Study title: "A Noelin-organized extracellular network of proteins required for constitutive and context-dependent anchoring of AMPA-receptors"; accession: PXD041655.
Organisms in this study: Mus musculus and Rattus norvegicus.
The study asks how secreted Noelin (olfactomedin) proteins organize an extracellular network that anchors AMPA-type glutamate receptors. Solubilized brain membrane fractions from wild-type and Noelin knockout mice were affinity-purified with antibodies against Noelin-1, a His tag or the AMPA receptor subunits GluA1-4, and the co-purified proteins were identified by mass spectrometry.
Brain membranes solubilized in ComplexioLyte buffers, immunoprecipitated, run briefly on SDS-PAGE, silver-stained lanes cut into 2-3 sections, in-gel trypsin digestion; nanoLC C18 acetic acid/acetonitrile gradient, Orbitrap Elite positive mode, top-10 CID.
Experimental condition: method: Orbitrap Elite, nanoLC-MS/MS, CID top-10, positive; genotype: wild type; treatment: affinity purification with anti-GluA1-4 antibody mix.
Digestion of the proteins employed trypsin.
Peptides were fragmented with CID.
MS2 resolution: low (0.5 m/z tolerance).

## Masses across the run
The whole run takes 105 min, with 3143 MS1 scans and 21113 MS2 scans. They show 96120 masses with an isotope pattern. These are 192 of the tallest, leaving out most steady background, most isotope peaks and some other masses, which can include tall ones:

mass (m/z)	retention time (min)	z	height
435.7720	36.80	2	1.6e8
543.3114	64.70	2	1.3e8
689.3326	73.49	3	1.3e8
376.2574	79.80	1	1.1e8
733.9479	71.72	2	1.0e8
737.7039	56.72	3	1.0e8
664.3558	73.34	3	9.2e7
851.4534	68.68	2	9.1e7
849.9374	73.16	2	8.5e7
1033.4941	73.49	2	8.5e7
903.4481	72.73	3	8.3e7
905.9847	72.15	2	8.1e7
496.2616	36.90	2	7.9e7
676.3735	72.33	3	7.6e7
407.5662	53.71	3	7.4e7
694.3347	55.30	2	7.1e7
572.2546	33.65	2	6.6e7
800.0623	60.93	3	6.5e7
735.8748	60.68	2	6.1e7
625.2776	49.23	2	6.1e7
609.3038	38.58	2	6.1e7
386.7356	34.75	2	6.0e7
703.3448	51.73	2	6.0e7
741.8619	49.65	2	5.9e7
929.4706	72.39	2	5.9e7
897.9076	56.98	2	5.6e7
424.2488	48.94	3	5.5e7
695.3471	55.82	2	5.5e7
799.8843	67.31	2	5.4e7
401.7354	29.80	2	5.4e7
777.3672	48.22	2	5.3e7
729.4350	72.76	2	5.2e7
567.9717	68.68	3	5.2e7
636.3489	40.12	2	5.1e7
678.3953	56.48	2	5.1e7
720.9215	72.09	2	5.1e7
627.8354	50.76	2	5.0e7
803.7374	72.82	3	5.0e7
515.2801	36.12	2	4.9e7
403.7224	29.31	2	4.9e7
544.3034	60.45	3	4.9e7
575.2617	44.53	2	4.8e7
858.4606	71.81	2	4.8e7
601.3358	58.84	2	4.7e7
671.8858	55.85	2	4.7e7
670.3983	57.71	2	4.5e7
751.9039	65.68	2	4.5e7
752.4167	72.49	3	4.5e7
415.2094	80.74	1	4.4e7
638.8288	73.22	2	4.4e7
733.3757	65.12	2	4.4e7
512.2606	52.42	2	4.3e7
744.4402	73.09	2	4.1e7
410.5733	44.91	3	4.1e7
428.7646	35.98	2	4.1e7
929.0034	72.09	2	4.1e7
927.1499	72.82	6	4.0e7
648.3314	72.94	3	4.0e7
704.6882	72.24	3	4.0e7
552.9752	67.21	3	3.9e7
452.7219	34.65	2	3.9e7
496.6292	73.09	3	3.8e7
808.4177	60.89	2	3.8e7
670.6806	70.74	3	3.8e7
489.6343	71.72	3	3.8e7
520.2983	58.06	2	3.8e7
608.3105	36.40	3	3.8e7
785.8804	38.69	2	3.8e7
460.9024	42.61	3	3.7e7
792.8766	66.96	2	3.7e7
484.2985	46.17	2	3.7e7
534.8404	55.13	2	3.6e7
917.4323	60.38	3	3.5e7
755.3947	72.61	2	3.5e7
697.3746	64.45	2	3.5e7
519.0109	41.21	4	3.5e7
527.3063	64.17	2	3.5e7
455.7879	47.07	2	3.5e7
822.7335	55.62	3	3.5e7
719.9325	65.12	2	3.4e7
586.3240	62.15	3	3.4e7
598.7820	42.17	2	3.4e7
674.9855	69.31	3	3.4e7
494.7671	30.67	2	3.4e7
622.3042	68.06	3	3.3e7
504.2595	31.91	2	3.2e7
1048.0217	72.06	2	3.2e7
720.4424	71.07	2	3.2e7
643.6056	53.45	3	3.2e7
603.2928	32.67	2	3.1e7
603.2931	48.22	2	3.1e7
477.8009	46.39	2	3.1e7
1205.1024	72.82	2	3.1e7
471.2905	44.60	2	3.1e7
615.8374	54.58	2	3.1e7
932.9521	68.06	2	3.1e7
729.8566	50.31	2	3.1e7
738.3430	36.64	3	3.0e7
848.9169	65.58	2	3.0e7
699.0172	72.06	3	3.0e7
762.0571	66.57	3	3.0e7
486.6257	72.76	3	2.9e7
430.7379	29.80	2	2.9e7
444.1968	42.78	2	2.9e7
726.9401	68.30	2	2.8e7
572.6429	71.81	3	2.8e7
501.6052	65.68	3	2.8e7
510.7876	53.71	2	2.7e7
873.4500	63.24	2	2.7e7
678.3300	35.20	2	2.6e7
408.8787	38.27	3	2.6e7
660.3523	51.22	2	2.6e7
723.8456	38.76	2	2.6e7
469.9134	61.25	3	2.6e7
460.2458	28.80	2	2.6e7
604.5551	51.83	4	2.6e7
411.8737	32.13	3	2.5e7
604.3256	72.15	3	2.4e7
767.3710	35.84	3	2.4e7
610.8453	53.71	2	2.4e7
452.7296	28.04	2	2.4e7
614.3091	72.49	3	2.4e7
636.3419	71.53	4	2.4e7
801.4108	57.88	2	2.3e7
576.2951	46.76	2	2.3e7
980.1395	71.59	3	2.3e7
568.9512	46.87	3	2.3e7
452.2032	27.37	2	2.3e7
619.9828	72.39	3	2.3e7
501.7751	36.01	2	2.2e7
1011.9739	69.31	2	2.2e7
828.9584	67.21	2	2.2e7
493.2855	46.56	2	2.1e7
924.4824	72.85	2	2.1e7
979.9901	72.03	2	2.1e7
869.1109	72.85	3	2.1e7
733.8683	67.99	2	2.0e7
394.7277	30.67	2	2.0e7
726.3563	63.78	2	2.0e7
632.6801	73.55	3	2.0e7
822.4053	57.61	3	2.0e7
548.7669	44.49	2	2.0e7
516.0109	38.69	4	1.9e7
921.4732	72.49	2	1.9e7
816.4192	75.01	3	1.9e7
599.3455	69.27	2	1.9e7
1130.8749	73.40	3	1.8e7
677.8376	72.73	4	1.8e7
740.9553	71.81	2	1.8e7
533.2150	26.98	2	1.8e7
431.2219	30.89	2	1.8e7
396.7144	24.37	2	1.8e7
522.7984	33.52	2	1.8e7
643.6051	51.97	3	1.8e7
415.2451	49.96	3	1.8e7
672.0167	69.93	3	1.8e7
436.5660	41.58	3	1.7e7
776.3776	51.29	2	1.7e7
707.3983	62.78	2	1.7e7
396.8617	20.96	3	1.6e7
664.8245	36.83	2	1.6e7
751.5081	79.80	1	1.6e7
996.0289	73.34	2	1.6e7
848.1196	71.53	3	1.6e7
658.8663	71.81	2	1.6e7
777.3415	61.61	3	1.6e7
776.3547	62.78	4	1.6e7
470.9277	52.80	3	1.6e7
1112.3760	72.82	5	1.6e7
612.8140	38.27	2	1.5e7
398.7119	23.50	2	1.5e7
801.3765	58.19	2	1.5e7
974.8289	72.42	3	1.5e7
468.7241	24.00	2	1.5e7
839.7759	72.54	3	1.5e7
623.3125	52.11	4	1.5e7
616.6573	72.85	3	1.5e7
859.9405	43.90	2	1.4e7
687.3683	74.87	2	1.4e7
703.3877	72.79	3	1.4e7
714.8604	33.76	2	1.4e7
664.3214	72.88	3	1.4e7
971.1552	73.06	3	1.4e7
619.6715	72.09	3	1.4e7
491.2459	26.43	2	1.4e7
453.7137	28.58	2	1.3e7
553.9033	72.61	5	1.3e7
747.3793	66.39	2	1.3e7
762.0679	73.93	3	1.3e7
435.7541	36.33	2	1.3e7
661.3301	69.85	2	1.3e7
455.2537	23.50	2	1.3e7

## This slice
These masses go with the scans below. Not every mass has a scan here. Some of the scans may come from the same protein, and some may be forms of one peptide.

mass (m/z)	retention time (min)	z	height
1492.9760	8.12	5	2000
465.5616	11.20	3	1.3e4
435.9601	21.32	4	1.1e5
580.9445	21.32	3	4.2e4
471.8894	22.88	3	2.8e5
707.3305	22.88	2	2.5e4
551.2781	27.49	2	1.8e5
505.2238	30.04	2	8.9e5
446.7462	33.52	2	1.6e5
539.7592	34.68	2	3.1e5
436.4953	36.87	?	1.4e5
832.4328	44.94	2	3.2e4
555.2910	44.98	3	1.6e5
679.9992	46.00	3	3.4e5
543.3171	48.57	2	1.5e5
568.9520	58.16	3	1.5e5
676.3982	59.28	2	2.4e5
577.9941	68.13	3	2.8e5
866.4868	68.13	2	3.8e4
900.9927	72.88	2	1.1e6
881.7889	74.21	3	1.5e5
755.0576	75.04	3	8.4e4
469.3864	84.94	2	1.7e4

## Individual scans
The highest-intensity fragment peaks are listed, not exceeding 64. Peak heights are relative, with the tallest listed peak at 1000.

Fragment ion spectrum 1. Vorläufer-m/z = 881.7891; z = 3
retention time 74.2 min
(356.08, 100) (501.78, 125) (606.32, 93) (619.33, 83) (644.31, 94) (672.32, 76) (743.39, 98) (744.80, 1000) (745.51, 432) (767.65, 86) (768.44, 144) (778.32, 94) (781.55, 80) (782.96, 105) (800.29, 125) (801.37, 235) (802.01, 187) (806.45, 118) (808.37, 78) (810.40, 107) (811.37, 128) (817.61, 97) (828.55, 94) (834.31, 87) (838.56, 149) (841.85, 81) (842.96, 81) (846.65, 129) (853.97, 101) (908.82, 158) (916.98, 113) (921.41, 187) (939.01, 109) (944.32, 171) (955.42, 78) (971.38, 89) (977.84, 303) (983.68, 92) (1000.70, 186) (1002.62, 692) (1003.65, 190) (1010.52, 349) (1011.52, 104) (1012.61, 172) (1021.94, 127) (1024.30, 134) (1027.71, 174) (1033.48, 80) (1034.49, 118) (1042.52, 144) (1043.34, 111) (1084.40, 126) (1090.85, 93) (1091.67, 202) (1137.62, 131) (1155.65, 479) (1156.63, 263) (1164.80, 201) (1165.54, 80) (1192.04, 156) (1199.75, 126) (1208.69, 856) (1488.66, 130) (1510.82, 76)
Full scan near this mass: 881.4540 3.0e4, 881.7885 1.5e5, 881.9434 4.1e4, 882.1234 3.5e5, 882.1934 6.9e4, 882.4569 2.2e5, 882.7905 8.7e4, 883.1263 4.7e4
Peptide call: TDSINILADVLPEEMPVTVLQSMK - 90%
From: Striatin-interacting proteins 2 (Strip2, Q8C9H6)
Identified fragments:
| m/z | ion |
|---|---|
| 606.32 | y5 |
| 806.45 | y7 |
| 1002.62 | y9 |
| 501.78 | y9^2 |
| 1488.66 | y13 |
| 744.80 | y13^2 |
| 801.37 | y14^2 |
| 908.82 | y16^2 |
| 944.32 | y17^2 |
| 1000.70 | y18^2 |
| 644.31 | b6 |
| 828.55 | b8 |
| 1042.52 | b10 |
| 1155.65 | b11 |
| 1510.82 | b14 |
| 810.40 | b8-18 |
| 811.37 | b8-17 |
| 1137.62 | b11-18 |
| 1010.52 | b19-18^2 |
| 1003.65 | y9 isotope |
| 1043.34 | b10 isotope |
| 1156.63 | b11 isotope |

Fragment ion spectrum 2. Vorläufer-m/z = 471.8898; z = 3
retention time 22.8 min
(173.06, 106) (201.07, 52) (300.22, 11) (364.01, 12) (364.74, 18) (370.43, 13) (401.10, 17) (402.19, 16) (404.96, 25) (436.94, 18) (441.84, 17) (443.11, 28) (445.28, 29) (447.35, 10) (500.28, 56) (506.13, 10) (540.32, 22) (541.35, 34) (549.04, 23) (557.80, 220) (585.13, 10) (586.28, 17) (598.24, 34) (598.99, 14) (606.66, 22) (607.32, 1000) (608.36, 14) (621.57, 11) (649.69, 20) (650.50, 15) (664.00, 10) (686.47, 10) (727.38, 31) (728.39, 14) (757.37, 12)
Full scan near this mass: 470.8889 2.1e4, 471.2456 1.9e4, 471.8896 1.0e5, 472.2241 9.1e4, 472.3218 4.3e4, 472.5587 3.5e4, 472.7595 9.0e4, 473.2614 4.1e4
Peptide call: SLVDNGAATDHADK - 99%
From: Protein TANC2 (Tanc2, A2A690)
Identified fragments:
| m/z | ion |
|---|---|
| 500.28 | y10^2 |
| 557.80 | y11^2 |
| 607.32 | y12^2 |
| 201.07 | b2 |
| 541.35 | b11^2 |
| 598.24 | y12-18^2 |
| 173.06 | a2 |

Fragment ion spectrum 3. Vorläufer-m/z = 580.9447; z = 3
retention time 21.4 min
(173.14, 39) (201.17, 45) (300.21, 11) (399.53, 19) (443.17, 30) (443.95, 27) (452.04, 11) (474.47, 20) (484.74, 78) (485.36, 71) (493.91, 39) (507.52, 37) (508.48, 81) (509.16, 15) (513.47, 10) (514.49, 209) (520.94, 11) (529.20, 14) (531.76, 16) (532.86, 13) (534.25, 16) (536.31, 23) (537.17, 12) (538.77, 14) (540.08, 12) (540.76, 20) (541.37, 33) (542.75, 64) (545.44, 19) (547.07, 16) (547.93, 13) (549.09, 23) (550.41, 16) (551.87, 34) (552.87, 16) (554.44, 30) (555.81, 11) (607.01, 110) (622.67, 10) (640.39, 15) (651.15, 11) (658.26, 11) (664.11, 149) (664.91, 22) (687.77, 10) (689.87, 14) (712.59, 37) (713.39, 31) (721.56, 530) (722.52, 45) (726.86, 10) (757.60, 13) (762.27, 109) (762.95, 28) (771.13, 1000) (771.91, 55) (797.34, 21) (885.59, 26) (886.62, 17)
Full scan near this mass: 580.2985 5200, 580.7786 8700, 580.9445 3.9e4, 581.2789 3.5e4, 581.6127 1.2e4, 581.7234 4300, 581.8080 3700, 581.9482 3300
Relative to scan 2, the neutral mass is about 327.16 Da heavier. Recurring here: that scan's b2 and b11^2. Moved by the same mass, divided by the ion's charge: that scan's y10^2 to 664.11 (y13^2 here), y11^2 to 721.56 (y14^2 here), y12^2 to 771.13 (y15^2 here).
Peptide call: SLVDNGAATDHADKNGR - 99%
From: Protein TANC2 (Tanc2, A2A690)
Identified fragments:
| m/z | ion |
|---|---|
| 797.34 | y7 |
| 507.52 | y9^2 |
| 542.75 | y10^2 |
| 607.01 | y12^2 |
| 664.11 | y13^2 |
| 721.56 | y14^2 |
| 771.13 | y15^2 |
| 514.49 | y15^3 |
| 201.17 | b2 |
| 541.37 | b11^2 |
| 508.48 | y15-18^3 |
| 173.14 | a2 |
| 762.27 | y15-18^2 or y15-17^2 |

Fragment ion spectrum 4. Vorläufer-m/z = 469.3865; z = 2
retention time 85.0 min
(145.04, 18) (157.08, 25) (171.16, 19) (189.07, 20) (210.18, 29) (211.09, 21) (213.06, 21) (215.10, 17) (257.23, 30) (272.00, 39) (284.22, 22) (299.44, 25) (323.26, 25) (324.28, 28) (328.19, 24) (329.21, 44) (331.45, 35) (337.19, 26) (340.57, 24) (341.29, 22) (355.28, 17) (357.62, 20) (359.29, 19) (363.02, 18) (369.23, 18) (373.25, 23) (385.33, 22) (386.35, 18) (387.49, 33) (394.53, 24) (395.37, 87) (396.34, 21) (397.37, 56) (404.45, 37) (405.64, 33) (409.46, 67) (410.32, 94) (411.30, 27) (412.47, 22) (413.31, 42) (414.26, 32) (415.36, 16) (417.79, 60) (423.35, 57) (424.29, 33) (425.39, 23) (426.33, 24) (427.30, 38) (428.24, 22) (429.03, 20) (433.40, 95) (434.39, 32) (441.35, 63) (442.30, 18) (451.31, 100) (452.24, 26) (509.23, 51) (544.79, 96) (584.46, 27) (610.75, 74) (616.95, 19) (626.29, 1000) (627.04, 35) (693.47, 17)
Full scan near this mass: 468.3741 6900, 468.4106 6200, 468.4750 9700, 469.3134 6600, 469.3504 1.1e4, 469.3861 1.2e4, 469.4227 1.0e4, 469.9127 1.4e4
Peptide call: unknown

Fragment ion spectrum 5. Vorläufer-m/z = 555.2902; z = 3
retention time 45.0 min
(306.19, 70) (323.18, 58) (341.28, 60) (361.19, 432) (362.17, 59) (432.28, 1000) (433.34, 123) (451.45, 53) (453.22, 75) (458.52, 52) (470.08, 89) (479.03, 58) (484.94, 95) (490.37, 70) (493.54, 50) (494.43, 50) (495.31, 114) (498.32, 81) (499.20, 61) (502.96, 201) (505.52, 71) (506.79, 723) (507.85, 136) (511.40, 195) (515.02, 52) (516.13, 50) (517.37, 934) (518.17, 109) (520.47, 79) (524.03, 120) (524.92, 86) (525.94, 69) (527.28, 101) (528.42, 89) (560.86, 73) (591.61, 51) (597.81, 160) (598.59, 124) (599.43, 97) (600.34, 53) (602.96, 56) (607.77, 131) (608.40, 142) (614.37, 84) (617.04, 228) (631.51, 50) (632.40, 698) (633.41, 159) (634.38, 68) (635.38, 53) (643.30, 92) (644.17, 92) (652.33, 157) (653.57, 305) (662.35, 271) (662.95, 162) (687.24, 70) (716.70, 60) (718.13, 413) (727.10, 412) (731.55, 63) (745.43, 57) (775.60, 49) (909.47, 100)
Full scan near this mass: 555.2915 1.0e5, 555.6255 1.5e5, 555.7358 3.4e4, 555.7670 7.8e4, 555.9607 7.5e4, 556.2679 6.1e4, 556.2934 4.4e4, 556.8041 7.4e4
Peptide call: NPEEFKTSVSLAVSR - 99%
From: AP-2 complex subunit alpha-2 (Ap2a2, P17427)
Identified fragments:
| m/z | ion |
|---|---|
| 361.19 | y3 |
| 432.28 | y4 |
| 632.40 | y6 |
| 731.55 | y7 |
| 597.81 | y11^2 |
| 662.35 | y12^2 |
| 727.10 | y13^2 |
| 775.60 | y14^2 |
| 341.28 | b3 |
| 470.08 | b4 |
| 617.04 | b11^2 |
| 652.33 | b12^2 |
| 527.28 | y5-18 |
| 614.37 | y6-18 |
| 323.18 | b3-18 |
| 453.22 | b4-17 |
| 607.77 | b11-18^2 |
| 643.30 | b12-18^2 |
| 362.17 | y3 isotope |
| 433.34 | y4 isotope |
| 633.41 | y6 isotope |

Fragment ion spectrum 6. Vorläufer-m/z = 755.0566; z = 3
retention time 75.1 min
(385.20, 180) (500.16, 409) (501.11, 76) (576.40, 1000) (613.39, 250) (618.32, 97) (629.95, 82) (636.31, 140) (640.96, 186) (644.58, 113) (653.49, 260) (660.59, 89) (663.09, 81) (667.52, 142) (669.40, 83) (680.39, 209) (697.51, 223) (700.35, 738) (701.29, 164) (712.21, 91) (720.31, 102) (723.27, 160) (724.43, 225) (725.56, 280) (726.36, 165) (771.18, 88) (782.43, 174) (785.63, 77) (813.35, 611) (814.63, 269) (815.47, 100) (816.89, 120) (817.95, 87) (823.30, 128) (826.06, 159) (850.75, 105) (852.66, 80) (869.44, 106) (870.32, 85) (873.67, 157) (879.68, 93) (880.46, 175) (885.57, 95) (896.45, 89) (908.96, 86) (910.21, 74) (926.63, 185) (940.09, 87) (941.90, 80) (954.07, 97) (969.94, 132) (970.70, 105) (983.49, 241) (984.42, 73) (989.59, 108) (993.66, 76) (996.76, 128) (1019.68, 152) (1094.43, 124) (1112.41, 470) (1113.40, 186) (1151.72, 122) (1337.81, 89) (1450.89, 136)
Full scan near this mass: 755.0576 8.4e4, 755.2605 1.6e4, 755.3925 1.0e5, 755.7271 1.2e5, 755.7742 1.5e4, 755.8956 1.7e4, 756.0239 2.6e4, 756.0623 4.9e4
Peptide call: ELDFMSFLEPQIISIDLPR - 99%
From: Reelin (Reln, Q60841)
Identified fragments:
| m/z | ion |
|---|---|
| 385.20 | y3 |
| 500.16 | y4 |
| 613.39 | y5 |
| 700.35 | y6 |
| 813.35 | y7 |
| 926.63 | y8 |
| 1151.72 | y10 |
| 576.40 | y10^2 |
| 640.96 | y11^2 |
| 697.51 | y12^2 |
| 771.18 | y13^2 |
| 814.63 | y14^2 |
| 880.46 | y15^2 |
| 636.31 | b5 |
| 723.27 | b6 |
| 983.49 | b8 |
| 1112.41 | b9 |
| 669.40 | b11^2 |
| 782.43 | b13^2 |
| 826.06 | b14^2 |
| 940.09 | b16^2 |
| 996.76 | b17^2 |
| 1094.43 | b9-18 |
| 816.89 | b14-18^2 |
| 501.11 | y4 isotope |
| 701.29 | y6 isotope |
| 984.42 | b8 isotope |
| 1113.40 | b9 isotope |

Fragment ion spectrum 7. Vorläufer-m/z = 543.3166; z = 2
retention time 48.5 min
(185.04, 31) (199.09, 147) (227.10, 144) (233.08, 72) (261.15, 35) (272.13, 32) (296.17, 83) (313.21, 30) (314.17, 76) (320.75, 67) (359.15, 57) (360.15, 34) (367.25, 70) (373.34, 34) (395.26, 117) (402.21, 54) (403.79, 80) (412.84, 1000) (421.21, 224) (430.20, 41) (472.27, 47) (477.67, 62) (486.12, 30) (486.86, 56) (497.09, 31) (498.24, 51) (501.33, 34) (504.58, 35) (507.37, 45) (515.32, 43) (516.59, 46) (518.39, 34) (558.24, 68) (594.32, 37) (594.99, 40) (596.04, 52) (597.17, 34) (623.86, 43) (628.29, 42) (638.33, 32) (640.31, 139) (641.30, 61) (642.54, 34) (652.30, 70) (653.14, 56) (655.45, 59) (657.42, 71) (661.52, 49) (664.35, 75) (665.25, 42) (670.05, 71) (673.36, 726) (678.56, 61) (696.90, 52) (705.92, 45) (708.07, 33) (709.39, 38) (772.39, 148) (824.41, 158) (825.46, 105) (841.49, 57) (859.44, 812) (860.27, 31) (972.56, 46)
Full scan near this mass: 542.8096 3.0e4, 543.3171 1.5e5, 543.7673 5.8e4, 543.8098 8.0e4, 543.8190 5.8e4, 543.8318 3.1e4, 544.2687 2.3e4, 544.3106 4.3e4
Peptide call: unassigned

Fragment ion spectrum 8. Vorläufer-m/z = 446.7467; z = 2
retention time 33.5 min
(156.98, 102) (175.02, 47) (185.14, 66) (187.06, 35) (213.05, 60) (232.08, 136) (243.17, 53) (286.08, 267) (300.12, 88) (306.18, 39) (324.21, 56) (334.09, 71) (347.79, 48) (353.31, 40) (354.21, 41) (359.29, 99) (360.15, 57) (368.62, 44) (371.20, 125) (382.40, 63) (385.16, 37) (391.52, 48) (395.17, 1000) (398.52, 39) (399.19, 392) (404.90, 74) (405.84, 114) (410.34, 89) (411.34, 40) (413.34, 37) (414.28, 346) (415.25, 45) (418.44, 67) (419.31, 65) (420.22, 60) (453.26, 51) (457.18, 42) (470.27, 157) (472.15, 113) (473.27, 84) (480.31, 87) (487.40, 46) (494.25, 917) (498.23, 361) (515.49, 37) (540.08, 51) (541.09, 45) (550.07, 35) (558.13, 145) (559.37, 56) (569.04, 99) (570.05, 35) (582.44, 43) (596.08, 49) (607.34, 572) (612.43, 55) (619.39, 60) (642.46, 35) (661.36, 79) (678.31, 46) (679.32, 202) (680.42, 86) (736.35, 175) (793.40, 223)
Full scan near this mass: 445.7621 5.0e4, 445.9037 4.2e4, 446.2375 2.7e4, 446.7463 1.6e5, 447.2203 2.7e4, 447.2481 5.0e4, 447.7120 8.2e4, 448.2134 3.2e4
Peptide call: EGVLYVGR - 50%; else EGVLVYGR - 45%
The order of two neighbouring residues is in doubt.
From: Isoform Syn3 of Alpha-synuclein (Snca, P37377-3, Rattus norvegicus), if the peptide is right
Identified fragments (first sequence):
| m/z | ion |
|---|---|
| 175.02 | y1 |
| 232.08 | y2 |
| 494.25 | y4 |
| 607.34 | y5 |
| 187.06 | b2 |
| 286.08 | b3 |
| 399.19 | b4 |
| 661.36 | b6 |
| 371.20 | a4 |

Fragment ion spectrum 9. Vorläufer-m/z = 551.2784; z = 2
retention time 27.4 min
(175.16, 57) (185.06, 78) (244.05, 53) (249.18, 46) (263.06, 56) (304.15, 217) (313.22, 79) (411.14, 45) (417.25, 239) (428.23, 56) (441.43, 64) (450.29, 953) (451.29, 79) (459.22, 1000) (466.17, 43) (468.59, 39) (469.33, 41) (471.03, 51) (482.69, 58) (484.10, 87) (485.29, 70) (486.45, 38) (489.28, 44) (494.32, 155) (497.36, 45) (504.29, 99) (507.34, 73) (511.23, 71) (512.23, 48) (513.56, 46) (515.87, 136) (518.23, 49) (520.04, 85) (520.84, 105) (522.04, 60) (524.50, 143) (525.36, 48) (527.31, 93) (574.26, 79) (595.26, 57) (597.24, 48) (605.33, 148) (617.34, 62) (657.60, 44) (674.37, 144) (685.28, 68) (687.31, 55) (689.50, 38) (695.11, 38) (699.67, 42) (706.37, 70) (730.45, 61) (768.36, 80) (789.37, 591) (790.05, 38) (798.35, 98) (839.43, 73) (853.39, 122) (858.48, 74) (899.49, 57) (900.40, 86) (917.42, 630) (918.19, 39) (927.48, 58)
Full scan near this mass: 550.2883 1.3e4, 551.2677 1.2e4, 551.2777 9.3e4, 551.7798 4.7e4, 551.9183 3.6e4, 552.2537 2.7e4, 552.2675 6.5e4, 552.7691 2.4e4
Peptide call: AIQDEQLER - 99%
From: Transmembrane protein 266 (Tmem266, Q8BZB3)
Identified fragments:
| m/z | ion |
|---|---|
| 175.16 | y1 |
| 304.15 | y2 |
| 417.25 | y3 |
| 674.37 | y5 |
| 789.37 | y6 |
| 917.42 | y7 |
| 459.22 | y7^2 |
| 515.87 | y8^2 |
| 185.06 | b2 |
| 313.22 | b3 |
| 428.23 | b4 |
| 685.28 | b6 |
| 798.35 | b7 |
| 927.48 | b8 |
| 527.31 | y4-18 |
| 900.40 | y7-17 |
| 450.29 | y7-18^2 |
| 411.14 | b4-17 |

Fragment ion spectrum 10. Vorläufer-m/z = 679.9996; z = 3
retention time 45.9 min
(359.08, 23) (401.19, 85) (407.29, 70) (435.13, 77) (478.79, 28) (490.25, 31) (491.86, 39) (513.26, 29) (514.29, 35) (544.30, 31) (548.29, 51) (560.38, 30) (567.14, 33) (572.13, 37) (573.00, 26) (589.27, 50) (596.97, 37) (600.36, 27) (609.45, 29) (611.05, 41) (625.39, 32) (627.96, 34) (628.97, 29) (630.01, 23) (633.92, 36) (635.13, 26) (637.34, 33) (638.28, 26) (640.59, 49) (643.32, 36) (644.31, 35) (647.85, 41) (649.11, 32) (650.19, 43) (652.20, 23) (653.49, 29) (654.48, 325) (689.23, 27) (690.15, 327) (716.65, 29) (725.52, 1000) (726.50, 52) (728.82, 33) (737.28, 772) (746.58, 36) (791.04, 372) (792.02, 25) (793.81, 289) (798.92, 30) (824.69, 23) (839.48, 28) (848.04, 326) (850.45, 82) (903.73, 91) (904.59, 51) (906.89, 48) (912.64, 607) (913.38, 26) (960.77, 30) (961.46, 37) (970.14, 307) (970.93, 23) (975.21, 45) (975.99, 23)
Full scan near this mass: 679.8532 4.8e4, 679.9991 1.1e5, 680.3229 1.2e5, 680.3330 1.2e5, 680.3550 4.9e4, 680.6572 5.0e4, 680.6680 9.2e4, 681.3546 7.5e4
Peptide call: VDENMAASTYSLNKIPER - 99%
From: Protein TANC2 (Tanc2, A2A690)
Identified fragments:
| m/z | ion |
|---|---|
| 401.19 | y3 |
| 514.29 | y4 |
| 654.48 | y11^2 |
| 690.15 | y12^2 |
| 725.52 | y13^2 |
| 791.04 | y14^2 |
| 848.04 | y15^2 |
| 912.64 | y16^2 |
| 970.14 | y17^2 |
| 589.27 | b5 |
| 903.73 | y16-18^2 |

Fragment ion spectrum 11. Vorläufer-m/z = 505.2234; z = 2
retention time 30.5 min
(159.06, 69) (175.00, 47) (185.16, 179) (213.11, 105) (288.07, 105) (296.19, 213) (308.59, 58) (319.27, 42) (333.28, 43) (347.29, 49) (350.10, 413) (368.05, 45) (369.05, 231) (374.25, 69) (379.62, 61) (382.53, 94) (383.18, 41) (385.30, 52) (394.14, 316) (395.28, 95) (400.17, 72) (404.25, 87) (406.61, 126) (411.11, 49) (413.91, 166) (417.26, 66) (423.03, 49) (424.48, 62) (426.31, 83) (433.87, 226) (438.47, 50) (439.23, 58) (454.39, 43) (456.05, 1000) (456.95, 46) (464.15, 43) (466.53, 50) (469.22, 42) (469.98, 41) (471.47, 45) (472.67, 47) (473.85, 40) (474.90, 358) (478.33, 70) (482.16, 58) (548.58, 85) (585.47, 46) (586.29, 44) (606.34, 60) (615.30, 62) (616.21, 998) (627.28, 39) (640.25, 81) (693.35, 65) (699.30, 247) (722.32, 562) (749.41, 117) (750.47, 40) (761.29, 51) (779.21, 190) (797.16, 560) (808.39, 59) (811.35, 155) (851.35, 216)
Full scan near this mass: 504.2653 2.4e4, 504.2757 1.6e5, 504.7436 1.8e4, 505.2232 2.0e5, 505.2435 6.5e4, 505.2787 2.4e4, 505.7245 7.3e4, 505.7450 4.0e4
Peptide call: DHDGGGAGAPR - 45%; else [Acetyl]-MTEGTC[Carbamidomethyl]LR - 15%
Another sequence also explains some of the peaks.
Identified fragments (first sequence):
| m/z | ion |
|---|---|
| 175.00 | y1 |
| 400.17 | y4 |
| 368.05 | b3 |
| 482.16 | b5 |
| 383.18 | y4-17 |
| 350.10 | b3-18 |
| 464.15 | b5-18 |

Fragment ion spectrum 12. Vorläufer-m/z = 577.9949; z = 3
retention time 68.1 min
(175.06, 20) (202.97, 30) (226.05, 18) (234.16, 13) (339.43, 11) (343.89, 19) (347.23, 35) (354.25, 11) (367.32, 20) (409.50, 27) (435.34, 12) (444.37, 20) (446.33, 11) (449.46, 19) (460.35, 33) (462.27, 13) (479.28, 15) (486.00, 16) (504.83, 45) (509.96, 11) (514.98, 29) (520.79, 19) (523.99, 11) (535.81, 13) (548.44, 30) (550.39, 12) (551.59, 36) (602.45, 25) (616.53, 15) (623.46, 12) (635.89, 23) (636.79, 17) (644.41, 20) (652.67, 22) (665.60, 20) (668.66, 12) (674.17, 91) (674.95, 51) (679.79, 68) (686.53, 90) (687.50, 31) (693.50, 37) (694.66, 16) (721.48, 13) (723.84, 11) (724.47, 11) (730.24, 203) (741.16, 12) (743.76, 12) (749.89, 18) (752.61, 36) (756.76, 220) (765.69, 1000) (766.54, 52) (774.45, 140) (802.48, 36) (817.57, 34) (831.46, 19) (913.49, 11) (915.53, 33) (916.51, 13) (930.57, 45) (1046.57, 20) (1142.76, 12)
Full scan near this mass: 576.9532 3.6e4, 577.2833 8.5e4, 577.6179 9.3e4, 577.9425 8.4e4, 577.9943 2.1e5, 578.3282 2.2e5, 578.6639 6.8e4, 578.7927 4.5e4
Peptide call: AMATSKPDIMIILLSK - 99%
From: Protein TANC2 (Tanc2, A2A690)
Identified fragments:
| m/z | ion |
|---|---|
| 347.23 | y3 |
| 460.35 | y4 |
| 686.53 | y6 |
| 817.57 | y7 |
| 409.50 | y7^2 |
| 930.57 | y8 |
| 635.89 | y11^2 |
| 730.24 | y13^2 |
| 765.69 | y14^2 |
| 802.48 | b8 |
| 915.53 | b9 |
| 1046.57 | b10 |
| 693.50 | b13^2 |
| 756.76 | y14-18^2 |
| 774.45 | a8 |
| 916.51 | b9 isotope |

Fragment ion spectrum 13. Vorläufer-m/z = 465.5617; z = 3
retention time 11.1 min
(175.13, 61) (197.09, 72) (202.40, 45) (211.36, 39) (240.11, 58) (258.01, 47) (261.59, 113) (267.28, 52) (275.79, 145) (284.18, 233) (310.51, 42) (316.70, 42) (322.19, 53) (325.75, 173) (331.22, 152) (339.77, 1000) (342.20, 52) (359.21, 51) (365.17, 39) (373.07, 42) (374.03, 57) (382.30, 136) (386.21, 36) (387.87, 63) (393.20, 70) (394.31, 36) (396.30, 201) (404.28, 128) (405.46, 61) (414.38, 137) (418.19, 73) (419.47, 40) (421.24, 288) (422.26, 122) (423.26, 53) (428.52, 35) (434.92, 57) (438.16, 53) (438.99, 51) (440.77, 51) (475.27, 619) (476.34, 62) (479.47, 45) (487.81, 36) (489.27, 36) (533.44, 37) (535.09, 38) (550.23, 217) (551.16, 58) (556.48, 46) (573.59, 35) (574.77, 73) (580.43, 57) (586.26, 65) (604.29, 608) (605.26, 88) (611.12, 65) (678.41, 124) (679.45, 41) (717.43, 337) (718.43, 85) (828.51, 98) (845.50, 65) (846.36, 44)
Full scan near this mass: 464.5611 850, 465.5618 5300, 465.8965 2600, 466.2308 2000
Peptide call: SSVFQEIYHER - 70%
From: Serine threonine kinase 31 (Stk31, A0A0G2JWJ2, Rattus norvegicus), if the peptide is right
Identified fragments:
| m/z | ion |
|---|---|
| 604.29 | y4 |
| 717.43 | y5 |
| 359.21 | y5^2 |
| 487.81 | y7^2 |
| 325.75 | y7^3 |
| 421.24 | b4 |
| 678.41 | b6 |
| 339.77 | b6^2 |
| 396.30 | b7^2 |
| 605.26 | y4 isotope |
| 679.45 | b6 isotope |
| 718.43 | y5 isotope |

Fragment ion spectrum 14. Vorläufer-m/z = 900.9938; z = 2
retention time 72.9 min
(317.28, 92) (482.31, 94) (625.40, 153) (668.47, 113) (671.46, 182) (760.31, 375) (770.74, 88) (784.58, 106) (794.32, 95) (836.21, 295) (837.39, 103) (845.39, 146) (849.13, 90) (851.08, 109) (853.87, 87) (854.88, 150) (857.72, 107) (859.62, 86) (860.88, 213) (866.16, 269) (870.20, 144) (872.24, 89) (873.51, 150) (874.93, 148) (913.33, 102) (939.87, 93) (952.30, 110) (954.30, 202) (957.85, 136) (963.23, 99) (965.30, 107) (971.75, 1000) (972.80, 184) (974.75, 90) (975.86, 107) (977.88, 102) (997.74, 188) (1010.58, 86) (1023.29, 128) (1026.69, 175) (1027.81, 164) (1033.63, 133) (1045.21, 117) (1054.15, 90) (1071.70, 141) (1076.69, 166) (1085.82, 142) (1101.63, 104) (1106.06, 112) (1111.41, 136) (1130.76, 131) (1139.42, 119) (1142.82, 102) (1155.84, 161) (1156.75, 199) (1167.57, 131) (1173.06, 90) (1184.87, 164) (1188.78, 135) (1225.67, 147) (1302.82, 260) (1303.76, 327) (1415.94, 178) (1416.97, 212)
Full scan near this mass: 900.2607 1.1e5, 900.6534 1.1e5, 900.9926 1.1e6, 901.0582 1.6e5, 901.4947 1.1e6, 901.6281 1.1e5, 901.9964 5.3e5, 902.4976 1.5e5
Peptide call: NN[Deamidated]GVLFENQLLQIGLK - 65%; else NNGVLFENQ[Deamidated]LLQIGLK - 10%; else N[Deamidated]NGVLFENQLLQIGLK - 10%; else NNGVLFEN[Deamidated]QLLQIGLK - 10%
The doubt is over which residue is modified.
From: AP-2 complex subunit alpha-2 (Ap2a2, P17427)
Identified fragments (first sequence):
| m/z | ion |
|---|---|
| 317.28 | y3 |
| 671.46 | y6 |
| 784.58 | y7 |
| 1026.69 | y9 |
| 1155.84 | y10 |
| 1302.82 | y11 |
| 1415.94 | y12 |
| 1130.76 | b10 |
| 482.31 | b5-17 |
| 1225.67 | b11-18 |

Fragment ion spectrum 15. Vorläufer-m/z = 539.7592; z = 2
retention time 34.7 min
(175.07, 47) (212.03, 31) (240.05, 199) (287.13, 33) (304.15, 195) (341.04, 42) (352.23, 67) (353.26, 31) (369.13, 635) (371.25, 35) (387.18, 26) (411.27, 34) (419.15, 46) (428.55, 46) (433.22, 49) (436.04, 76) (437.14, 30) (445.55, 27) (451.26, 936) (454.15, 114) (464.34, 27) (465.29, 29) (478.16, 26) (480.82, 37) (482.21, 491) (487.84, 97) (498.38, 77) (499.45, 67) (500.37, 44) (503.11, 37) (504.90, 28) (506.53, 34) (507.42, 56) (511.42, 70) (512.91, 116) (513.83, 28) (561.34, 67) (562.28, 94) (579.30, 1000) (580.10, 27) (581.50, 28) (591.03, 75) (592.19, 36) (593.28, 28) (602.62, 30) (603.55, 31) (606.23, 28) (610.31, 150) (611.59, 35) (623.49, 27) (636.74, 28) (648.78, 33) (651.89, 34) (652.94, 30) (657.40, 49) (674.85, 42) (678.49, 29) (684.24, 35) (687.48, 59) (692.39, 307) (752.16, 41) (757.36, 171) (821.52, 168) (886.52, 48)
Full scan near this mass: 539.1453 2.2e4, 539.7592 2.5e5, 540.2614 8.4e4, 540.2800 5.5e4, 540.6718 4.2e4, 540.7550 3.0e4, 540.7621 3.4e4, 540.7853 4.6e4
Peptide call: EQELQFER - 95%
From: Catenin delta-2 (Ctnnd2, O35927)
Identified fragments:
| m/z | ion |
|---|---|
| 175.07 | y1 |
| 304.15 | y2 |
| 451.26 | y3 |
| 579.30 | y4 |
| 692.39 | y5 |
| 821.52 | y6 |
| 387.18 | b3 |
| 287.13 | y2-17 |
| 433.22 | y3-18 |
| 561.34 | y4-18 |
| 562.28 | y4-17 |
| 240.05 | b2-18 |
| 369.13 | b3-18 |
| 482.21 | b4-18 |
| 610.31 | b5-18 |
| 757.36 | b6-18 |
| 580.10 | y4 isotope |

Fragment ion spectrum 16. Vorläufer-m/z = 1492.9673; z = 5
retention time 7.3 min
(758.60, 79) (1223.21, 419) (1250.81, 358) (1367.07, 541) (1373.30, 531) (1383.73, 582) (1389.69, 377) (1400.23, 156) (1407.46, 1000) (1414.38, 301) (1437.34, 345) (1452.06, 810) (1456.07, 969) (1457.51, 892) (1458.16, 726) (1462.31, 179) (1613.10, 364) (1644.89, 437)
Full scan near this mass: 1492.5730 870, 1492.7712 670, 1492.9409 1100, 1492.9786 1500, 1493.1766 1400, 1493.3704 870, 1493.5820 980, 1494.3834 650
Peptide call: unidentified

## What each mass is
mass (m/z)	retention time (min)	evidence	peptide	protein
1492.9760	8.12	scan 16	unassigned	-
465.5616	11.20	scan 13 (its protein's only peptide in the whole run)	SSVFQEIYHER (uncertain)	Stk31, if the peptide is right (rests on one peptide)
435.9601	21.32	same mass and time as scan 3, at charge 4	SLVDNGAATDHADKNGR	Tanc2
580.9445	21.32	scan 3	SLVDNGAATDHADKNGR	Tanc2
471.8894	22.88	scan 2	SLVDNGAATDHADK	Tanc2
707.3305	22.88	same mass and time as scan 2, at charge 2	SLVDNGAATDHADK	Tanc2
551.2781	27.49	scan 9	AIQDEQLER	Tmem266
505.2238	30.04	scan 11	DHDGGGAGAPR (only a guess)	-
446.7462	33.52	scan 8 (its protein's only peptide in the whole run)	EGVLYVGR (uncertain)	Snca, if the peptide is right (rests on one peptide)
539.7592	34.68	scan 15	EQELQFER	Ctnnd2
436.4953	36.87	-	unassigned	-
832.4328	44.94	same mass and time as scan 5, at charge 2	NPEEFKTSVSLAVSR	Ap2a2
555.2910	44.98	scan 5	NPEEFKTSVSLAVSR	Ap2a2
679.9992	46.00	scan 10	VDENMAASTYSLNKIPER	Tanc2
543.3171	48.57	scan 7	unassigned	-
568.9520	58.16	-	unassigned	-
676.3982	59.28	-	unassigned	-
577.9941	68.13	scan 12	AMATSKPDIMIILLSK	Tanc2
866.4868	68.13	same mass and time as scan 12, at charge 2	AMATSKPDIMIILLSK	Tanc2
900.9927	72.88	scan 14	NN[Deamidated]GVLFENQLLQIGLK (site uncertain)	Ap2a2
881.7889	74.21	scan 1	TDSINILADVLPEEMPVTVLQSMK	Strip2
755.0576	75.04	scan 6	ELDFMSFLEPQIISIDLPR	Reln
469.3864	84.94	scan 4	unassigned	-

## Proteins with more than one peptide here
- Scans 2, 3, 10 and 12: 4 peptides of Protein TANC2 (Tanc2, A2A690). These scans cover residues 228-245, 1151-1167 and 1231-1246 of its 1994 residues.
- Scans 5 and 14: 2 peptides of AP-2 complex subunit alpha-2 (Ap2a2, P17427). These scans cover residues 218-232 and 712-727 of its 938 residues.